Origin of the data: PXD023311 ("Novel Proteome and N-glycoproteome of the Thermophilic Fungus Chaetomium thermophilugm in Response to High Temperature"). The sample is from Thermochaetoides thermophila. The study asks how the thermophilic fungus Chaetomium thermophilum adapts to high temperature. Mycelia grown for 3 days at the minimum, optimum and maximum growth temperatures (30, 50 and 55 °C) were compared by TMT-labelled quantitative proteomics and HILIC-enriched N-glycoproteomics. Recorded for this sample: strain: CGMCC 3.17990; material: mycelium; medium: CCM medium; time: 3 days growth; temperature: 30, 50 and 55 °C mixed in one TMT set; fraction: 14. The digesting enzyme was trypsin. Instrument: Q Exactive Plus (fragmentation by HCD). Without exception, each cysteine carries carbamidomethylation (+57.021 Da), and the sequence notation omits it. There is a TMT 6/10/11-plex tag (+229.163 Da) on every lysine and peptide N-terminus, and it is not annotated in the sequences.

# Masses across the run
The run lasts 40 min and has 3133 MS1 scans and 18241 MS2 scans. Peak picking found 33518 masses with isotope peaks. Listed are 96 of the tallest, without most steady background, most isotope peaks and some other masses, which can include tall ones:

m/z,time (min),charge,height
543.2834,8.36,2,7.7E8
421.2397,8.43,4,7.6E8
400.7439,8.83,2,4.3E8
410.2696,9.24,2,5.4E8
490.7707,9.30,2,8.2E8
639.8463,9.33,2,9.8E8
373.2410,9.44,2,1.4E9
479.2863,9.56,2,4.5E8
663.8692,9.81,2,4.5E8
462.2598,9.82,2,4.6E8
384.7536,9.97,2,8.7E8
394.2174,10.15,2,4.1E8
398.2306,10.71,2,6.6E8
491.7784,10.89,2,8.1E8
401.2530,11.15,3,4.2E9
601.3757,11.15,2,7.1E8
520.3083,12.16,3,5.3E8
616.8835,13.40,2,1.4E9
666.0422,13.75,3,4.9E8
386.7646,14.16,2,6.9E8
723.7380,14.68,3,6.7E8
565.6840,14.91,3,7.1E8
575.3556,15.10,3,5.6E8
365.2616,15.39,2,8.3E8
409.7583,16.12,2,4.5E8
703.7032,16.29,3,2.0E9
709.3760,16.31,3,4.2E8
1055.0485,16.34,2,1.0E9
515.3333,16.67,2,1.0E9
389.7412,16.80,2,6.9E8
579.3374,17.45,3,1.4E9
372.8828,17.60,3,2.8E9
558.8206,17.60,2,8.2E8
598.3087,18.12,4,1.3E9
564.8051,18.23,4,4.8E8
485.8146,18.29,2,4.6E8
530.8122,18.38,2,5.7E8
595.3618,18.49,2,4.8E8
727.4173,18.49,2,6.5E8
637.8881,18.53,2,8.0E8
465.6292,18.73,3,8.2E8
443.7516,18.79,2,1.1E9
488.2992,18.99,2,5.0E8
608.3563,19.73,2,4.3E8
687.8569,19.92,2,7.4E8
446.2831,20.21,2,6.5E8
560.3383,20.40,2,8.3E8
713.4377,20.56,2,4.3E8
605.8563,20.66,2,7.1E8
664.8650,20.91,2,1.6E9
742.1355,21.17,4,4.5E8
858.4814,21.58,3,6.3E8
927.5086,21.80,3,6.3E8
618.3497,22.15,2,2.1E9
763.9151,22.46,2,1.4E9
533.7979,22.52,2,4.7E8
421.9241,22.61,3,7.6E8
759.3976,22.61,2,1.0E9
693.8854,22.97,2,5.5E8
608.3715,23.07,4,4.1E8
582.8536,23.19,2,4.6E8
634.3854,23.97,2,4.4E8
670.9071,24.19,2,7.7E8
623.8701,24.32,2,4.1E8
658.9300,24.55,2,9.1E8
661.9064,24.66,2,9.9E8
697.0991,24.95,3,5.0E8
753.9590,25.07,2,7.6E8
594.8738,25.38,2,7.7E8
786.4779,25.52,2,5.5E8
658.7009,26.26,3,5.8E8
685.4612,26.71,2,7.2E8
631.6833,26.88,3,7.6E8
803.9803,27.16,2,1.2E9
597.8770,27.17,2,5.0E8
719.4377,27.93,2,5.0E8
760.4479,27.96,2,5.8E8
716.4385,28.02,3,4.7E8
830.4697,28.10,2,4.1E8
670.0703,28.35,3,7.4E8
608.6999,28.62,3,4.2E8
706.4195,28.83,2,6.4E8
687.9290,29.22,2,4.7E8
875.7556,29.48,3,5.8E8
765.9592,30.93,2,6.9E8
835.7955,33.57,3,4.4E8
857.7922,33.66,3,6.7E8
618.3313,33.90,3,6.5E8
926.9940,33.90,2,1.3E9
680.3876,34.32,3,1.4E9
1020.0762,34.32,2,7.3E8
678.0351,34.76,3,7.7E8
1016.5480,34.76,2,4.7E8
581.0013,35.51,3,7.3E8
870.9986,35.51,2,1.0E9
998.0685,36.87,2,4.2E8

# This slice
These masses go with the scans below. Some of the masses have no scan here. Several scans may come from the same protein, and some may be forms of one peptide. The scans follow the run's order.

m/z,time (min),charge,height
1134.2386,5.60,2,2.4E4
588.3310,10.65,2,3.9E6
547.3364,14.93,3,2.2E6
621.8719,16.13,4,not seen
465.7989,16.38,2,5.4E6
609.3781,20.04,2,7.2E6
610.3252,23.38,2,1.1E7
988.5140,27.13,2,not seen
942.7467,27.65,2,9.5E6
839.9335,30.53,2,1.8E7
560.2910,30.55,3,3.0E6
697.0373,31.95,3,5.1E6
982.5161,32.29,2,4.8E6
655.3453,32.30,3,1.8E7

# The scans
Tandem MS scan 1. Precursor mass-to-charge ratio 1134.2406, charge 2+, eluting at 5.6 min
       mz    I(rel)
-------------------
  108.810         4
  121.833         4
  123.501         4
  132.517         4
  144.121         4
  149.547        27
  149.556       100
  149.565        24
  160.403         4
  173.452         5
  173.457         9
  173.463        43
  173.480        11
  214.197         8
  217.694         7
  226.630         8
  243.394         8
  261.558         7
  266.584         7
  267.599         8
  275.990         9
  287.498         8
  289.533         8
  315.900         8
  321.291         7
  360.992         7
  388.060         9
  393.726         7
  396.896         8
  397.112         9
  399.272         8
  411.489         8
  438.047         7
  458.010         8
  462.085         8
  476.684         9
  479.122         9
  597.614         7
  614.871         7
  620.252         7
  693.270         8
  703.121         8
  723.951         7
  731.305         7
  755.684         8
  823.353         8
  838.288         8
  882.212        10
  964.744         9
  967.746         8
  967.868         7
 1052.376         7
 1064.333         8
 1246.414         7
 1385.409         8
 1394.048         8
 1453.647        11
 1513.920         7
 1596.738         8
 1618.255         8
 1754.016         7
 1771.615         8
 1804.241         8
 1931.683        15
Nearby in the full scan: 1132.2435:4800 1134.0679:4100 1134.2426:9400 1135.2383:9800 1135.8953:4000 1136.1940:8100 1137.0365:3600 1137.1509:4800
Proposed peptides: no reliable match

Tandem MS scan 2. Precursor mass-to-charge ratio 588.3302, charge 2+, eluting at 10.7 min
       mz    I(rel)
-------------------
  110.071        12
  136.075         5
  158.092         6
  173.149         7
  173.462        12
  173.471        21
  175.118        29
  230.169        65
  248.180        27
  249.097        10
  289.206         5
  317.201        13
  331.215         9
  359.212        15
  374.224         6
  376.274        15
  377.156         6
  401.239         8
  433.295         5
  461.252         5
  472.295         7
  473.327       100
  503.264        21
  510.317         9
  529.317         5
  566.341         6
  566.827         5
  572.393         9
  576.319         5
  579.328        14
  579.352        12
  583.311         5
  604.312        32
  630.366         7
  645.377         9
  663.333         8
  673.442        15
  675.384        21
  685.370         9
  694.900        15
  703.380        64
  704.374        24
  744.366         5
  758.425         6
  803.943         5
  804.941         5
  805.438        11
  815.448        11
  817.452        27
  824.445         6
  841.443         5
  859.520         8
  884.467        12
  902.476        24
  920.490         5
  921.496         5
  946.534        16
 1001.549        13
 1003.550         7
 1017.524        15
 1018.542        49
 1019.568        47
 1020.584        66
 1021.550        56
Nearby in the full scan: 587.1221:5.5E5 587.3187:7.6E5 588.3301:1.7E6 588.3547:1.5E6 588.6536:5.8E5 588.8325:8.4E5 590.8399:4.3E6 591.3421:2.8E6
Proposed peptides:
- ELGTQGSVR (99%)
Fragment assignments: 158.09 y1-NH3 | 175.12 y1 | 230.17 tag ion | 331.22 a1 | 359.21 b1 | 472.30 b2 | 529.32 b3 | 579.33 p-H2O++ | 630.37 b4 | 704.37 y7 | 758.43 b5 | 815.45 b6 | 817.45 y8 | 884.47 b7-H2O | 902.48 b7 | 1001.55 b8
Probably co-isolated: SGETVPK, charge 2, m/z 588.36; its peaks: 374.22 b2 | 376.27 y1 | 473.33 y2 | 503.26 b3 | 572.39 y3 | 604.31 b4 | 673.44 y4 | 703.38 b5

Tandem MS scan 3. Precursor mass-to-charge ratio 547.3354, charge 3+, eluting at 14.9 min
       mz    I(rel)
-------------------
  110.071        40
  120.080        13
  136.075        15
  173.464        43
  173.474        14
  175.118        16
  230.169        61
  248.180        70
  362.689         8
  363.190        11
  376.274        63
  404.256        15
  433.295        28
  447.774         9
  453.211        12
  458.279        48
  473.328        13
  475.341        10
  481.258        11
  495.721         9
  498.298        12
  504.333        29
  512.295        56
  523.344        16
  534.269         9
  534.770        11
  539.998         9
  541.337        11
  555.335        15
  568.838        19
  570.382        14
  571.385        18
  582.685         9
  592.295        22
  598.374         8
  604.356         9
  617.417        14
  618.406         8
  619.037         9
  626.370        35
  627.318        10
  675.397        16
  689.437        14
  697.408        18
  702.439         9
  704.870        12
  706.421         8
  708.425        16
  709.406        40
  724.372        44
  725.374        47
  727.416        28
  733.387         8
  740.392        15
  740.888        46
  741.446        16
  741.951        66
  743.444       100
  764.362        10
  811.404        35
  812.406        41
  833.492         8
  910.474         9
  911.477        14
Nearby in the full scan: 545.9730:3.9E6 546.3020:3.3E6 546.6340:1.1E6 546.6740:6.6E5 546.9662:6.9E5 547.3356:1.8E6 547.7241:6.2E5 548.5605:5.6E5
Proposed peptides:
- KGYSELAGK (99%)
Fragment assignments: 136.08 Imm-Y | 230.17 tag ion | 376.27 y1 | 404.26 b3++ | 433.30 y2 | 447.77 b4++ | 504.33 y3 | 512.30 b5++ | 541.34 p-H2O+++ | 568.84 b6++ | 604.36 b7++ | 617.42 y4 | 833.49 y6

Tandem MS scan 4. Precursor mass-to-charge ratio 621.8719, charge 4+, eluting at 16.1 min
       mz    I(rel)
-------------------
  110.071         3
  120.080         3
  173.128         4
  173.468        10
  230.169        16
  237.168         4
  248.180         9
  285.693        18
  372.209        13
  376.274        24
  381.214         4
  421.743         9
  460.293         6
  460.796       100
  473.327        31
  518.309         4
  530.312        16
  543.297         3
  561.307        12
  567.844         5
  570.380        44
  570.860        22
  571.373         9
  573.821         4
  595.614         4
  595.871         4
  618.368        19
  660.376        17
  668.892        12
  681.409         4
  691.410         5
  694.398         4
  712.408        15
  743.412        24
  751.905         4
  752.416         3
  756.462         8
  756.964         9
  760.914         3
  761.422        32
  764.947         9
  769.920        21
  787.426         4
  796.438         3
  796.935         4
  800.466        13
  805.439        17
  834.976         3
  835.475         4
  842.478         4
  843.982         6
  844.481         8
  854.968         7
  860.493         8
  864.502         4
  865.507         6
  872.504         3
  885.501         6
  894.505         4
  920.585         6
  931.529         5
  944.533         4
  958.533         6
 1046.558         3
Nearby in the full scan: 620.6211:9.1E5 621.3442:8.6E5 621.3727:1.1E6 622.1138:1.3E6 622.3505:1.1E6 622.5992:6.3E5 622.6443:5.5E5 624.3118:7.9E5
Proposed peptides: unknown

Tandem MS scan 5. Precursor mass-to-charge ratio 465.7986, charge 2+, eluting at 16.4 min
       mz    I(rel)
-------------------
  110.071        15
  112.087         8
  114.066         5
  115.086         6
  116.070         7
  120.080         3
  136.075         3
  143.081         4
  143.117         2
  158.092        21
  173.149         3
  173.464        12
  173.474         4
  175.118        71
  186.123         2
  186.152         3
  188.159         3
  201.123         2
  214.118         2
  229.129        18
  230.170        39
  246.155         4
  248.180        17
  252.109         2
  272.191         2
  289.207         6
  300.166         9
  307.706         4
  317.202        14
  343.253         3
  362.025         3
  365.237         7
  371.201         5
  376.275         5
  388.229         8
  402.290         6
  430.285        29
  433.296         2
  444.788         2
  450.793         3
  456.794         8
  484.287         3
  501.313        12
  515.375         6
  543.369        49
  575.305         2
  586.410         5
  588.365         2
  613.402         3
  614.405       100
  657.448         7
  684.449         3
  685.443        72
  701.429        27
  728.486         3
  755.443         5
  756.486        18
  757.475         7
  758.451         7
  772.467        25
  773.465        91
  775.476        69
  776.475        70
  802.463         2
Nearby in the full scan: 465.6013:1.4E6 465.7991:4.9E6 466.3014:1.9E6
Proposed peptides:
- SLLAAAR (85%)
Fragment assignments: 112.09 Imm-R-NH3 | 115.09 internal AA-CO | 143.08 internal AA | 158.09 y1-NH3 | 175.12 y1 | 214.12 internal AAA | 229.13 y2-NH3 | 230.17 tag ion | 246.16 y2 | 289.21 a1 | 300.17 y3-NH3 | 317.20 b1 | 371.20 y4-NH3 | 388.23 y4 | 402.29 a2 | 430.29 b2 | 456.79 p-H2O++ | 484.29 y5-NH3 | 501.31 y5 | 515.38 a3 | 543.37 b3 | 586.41 a4 | 614.41 b4 | 657.45 a5 | 685.44 b5 | 728.49 a6 | 756.49 b6

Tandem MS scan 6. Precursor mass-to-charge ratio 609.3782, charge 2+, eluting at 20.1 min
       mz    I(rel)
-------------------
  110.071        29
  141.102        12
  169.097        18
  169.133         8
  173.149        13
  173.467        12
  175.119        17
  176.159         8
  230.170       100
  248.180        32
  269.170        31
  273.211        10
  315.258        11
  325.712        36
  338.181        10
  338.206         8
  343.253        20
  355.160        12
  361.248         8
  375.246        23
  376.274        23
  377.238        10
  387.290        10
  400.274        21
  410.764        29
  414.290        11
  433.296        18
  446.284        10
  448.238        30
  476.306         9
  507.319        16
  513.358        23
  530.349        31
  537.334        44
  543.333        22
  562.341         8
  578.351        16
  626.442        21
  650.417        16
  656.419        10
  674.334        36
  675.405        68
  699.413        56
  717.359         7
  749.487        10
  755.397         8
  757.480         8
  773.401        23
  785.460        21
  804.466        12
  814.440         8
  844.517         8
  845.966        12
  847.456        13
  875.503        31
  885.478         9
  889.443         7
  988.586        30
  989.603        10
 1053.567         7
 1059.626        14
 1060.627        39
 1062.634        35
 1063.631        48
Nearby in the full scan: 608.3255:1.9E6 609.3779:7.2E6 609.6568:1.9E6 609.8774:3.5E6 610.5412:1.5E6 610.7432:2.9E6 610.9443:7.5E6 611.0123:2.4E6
Proposed peptides:
- IAELEGK (80%)
Fragment assignments: 230.17 tag ion | 315.26 a1 | 343.25 b1 | 376.27 y1 | 414.29 b2 | 433.30 y2 | 543.33 b3 | 562.34 y3 | 656.42 b4 | 785.46 b5 | 804.47 y5 | 875.50 y6

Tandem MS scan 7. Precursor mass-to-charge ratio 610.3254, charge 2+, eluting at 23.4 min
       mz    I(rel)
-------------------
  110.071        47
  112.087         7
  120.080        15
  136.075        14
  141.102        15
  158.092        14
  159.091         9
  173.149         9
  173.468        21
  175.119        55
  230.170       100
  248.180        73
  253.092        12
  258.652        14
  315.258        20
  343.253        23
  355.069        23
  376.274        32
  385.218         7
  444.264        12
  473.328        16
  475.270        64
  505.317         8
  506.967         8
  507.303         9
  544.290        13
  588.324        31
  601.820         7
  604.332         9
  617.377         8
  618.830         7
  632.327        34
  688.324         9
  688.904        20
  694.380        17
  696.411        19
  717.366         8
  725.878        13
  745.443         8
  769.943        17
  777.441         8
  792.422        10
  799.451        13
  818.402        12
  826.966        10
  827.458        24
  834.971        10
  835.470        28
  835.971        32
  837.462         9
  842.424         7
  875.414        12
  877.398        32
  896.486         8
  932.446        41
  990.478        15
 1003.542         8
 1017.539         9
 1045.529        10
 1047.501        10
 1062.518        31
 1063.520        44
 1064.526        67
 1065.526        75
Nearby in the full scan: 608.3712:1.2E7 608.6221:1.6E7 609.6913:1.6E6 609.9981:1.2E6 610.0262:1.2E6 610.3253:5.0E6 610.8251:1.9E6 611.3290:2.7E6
Proposed peptides:
- ICEWGGLR (99%)
Fragment assignments: 112.09 Imm-R-NH3 | 158.09 y1-NH3 | 159.09 Imm-W | 175.12 y1 | 230.17 tag ion | 315.26 a1 | 343.25 b1 | 385.22 y4-NH3 | 588.32 y5 | 604.33 a3 | 632.33 b3 | 717.37 y6 | 818.40 b4 | 877.40 y7 | 932.45 b6 | 1017.54 a7 | 1045.53 b7

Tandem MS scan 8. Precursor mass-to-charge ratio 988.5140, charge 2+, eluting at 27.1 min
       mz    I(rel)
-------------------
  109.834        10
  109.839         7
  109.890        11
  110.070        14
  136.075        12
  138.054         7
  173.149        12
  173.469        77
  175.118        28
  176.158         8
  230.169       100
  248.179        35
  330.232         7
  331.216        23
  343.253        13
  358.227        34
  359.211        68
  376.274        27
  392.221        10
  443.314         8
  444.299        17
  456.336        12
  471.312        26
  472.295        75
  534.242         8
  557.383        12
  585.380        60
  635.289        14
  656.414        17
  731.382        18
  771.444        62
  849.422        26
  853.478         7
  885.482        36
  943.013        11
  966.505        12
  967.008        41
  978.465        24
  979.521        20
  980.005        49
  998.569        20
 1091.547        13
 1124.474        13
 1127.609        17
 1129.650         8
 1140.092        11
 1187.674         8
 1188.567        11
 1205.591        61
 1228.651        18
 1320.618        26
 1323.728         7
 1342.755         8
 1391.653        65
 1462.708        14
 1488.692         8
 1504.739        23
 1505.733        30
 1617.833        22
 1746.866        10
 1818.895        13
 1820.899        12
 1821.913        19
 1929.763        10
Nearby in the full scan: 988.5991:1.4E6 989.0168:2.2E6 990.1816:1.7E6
Proposed peptides:
- ELIADNIETITCAQR (99%)
Fragment assignments: 175.12 y1 | 230.17 tag ion | 331.22 a1 | 359.21 b1 | 444.30 a2 | 472.30 b2 | 534.24 y4 | 557.38 a3 | 585.38 b3 | 635.29 y5 | 656.41 b4 | 771.44 b5 | 849.42 y7 | 885.48 b6 | 978.47 y8 | 980.01 p-NH3++ | 998.57 b7 | 1091.55 y9 | 1127.61 b8 | 1188.57 y10-NH3 | 1205.59 y10 | 1228.65 b9 | 1320.62 y11 | 1323.73 b10-H2O | 1391.65 y12 | 1504.74 y13 | 1505.73 y13 isotope | 1617.83 y14

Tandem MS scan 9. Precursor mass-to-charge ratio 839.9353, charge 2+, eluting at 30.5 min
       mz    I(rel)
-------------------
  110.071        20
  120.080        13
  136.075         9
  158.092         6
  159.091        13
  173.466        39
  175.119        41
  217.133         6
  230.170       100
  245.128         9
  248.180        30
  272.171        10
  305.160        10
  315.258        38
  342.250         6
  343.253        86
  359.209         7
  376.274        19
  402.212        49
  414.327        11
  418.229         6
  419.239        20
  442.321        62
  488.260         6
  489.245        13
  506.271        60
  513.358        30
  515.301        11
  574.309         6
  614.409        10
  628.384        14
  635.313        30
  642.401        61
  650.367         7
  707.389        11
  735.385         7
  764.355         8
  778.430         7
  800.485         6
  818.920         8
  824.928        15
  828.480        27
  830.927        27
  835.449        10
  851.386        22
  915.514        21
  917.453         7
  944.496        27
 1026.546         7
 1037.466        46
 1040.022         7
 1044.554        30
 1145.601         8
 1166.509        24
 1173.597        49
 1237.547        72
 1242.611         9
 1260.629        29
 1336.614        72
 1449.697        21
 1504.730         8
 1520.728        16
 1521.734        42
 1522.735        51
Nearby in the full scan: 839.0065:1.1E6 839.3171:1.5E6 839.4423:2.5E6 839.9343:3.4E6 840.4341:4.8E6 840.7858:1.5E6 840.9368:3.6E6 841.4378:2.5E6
Proposed peptides:
- LVAEWSEESPFR (99%)
Fragment assignments: 120.08 Imm-F | 158.09 y1-NH3 | 159.09 Imm-W | 175.12 y1 | 217.13 internal PF-CO | 230.17 tag ion | 245.13 internal PF | 305.16 y2-NH3 | 315.26 a1 | 343.25 b1 | 402.21 y3-NH3 | 414.33 a2 | 419.24 y3 | 442.32 b2 | 488.26 y4-H2O | 489.25 y4-NH3 | 506.27 y4 | 513.36 b3 | 614.41 a4 | 635.31 y5 | 642.40 b4 | 764.36 y6 | 800.49 a5 | 828.48 b5 | 830.93 p-H2O++ | 851.39 y7 | 915.51 b6 | 1026.55 b7-H2O | 1037.47 y8 | 1044.55 b7 | 1145.60 a8 | 1166.51 y9 | 1173.60 b8 | 1237.55 y10 | 1242.61 b9-H2O | 1260.63 b9 | 1336.61 y11

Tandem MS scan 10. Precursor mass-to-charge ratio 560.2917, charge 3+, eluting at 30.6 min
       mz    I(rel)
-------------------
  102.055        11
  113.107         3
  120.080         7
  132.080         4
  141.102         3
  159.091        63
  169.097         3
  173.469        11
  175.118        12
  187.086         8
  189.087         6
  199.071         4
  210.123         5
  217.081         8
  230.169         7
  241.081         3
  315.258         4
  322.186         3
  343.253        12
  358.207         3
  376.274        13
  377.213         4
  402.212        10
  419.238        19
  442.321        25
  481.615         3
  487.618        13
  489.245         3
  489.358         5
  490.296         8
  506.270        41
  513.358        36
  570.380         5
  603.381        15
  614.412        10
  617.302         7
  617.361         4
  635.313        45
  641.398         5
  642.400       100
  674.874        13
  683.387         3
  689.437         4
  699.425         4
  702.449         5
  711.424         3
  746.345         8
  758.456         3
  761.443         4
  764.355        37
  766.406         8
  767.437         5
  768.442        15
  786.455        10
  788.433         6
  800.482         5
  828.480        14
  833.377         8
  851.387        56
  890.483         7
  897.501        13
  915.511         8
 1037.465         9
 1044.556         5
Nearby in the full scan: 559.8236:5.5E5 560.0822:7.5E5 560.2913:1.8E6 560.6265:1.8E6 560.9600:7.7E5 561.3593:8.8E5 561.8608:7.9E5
The same neutral mass as scan 9, at another charge and at about the same time. The peaks in common include that scan's b7, y1, y3, y4, y5, y6, y7 and y8.
Proposed peptides:
- LVAEWSEESPFR (99%)
Fragment assignments: 102.06 Imm-E | 120.08 Imm-F | 159.09 Imm-W | 175.12 y1 | 189.09 internal SE-CO | 199.07 internal SE-H2O | 210.12 y3++ | 217.08 internal SE | 230.17 tag ion | 315.26 a1 | 322.19 y2 | 343.25 b1 | 402.21 y3-NH3 | 419.24 y3 | 442.32 b2 | 489.25 y4-NH3 | 506.27 y4 | 513.36 b3 | 617.30 y5-H2O | 635.31 y5 | 642.40 b4 | 746.35 y6-H2O | 764.36 y6 | 800.48 a5 | 828.48 b5 | 833.38 y7-H2O | 851.39 y7 | 897.50 b6-H2O | 915.51 b6 | 1037.47 y8 | 1044.56 b7

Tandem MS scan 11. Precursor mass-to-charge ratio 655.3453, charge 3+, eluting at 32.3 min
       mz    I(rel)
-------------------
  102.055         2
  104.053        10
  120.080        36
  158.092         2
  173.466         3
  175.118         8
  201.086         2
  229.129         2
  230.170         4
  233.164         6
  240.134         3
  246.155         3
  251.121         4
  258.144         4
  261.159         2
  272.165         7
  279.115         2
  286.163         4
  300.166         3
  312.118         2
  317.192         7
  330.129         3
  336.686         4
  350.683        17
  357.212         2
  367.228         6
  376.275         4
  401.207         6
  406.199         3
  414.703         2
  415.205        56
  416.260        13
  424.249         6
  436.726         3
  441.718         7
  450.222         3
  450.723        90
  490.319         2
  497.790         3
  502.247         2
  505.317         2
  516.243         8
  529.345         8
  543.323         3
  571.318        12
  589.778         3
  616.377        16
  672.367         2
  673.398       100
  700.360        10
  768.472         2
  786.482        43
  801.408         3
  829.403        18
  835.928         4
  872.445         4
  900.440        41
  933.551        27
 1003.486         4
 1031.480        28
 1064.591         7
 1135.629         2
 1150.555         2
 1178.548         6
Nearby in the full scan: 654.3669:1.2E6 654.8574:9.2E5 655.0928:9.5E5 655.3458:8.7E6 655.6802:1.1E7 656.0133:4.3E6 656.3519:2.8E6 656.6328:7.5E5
Proposed peptides:
- HGFEEAMFLGSLVAAR (99%)
Fragment assignments: 102.06 Imm-E | 104.05 Imm-M | 120.08 Imm-F | 158.09 y1-NH3 | 175.12 y1 | 201.09 internal EA | 229.13 y2-NH3 | 230.17 tag ion | 233.16 internal FL-CO | 240.13 internal LGS-H2O | 246.16 y2 | 251.12 internal MF-CO | 258.14 internal LGS | 261.16 internal FL | 279.12 internal MF | 286.16 b3++ | 300.17 y3-NH3 | 312.12 internal EEA-H2O | 317.19 y3 | 330.13 internal EEA | 350.68 b4++ | 357.21 internal GSLV | 367.23 b1 | 406.20 b5-H2O++ | 415.21 b5++ | 416.26 y4 | 424.25 b2 | 441.72 b6-H2O++ | 450.72 b6++ | 516.24 b7++ | 529.35 y5 | 543.32 a3 | 571.32 b3 | 589.78 b8++ | 616.38 y6 | 672.37 a4 | 673.40 y7 | 700.36 b4 | 768.47 y8-H2O | 786.48 y8 | 801.41 a5 | 829.40 b5 | 872.45 a6 | 900.44 b6 | 933.55 y9 | 1003.49 a7 | 1031.48 b7 | 1064.59 y10 | 1135.63 y11 | 1150.56 a8 | 1178.55 b8

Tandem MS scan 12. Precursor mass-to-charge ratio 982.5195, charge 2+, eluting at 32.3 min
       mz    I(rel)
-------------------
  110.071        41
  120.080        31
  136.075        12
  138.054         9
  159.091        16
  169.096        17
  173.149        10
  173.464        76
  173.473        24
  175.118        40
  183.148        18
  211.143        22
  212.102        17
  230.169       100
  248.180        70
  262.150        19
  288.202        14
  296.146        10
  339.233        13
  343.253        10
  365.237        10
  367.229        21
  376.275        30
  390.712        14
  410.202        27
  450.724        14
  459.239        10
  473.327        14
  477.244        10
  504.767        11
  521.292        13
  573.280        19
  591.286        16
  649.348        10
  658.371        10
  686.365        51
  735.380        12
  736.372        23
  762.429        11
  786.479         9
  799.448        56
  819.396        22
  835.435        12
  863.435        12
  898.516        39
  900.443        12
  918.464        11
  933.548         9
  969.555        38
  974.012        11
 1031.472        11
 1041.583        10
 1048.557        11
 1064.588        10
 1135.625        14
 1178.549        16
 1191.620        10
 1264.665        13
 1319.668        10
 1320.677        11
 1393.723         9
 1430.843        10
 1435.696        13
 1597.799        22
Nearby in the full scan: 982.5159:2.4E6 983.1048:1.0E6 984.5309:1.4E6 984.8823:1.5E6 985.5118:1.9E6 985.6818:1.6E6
Same neutral mass as scan 11, at another charge and at about the same time. Recurring here: scan 11's b6, b7, b8, y1, y8, y9, y10 and y11.
Proposed peptides:
- HGFEEAMFLGSLVAAR (90%)
Fragment assignments: 110.07 Imm-H | 120.08 Imm-F | 175.12 y1 | 230.17 tag ion | 339.23 a1 | 367.23 b1 | 786.48 y8 | 900.44 b6 | 933.55 y9 | 974.01 p-NH3++ | 1031.47 b7 | 1064.59 y10 | 1135.63 y11 | 1178.55 b8 | 1264.67 y12 | 1393.72 y13 | 1435.70 b11 | 1597.80 y15

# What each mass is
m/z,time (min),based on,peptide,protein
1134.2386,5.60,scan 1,unassigned,-
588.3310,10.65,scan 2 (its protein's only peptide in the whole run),ELGTQGSVR,GPI inositol-deacylase (G0S652) (rests on one peptide)
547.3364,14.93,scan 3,KGYSELAGK,dihydroxy-acid dehydratase (G0SFX4)
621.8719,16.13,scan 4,unassigned,-
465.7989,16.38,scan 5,SLLAAAR,NONE-like protein (G0RZZ7)
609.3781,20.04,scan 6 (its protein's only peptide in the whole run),IAELEGK (uncertain),"Uncharacterized protein (G0SFT8), if the peptide is right (rests on one peptide)"
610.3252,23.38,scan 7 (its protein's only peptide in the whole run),ICEWGGLR,Kelch repeat-containing protein (G0S878) (rests on one peptide)
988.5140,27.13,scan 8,ELIADNIETITCAQR,dihydroxy-acid dehydratase (G0SFX4)
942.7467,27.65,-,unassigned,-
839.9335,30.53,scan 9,LVAEWSEESPFR,NONE-like protein (G0RZZ7)
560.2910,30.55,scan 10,LVAEWSEESPFR,NONE-like protein (G0RZZ7)
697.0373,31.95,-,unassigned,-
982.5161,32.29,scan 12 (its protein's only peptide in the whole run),HGFEEAMFLGSLVAAR,Putative chromatin structure remodeling complex protein (G0S882) (rests on one peptide)
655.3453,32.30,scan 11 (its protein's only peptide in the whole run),HGFEEAMFLGSLVAAR,Putative chromatin structure remodeling complex protein (G0S882) (rests on one peptide)

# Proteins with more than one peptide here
- Scans 3 and 8: 2 peptides of dihydroxy-acid dehydratase (CTHT_0072480, G0SFX4, Chaetomium thermophilum). These scans cover residues 240-254 and 292-300 of its 735 residues.
- Scans 5, 9 and 10: 2 peptides of NONE-like protein (CTHT_0008190, G0RZZ7, Chaetomium thermophilum). These scans cover residues 319-337 of its 403 residues.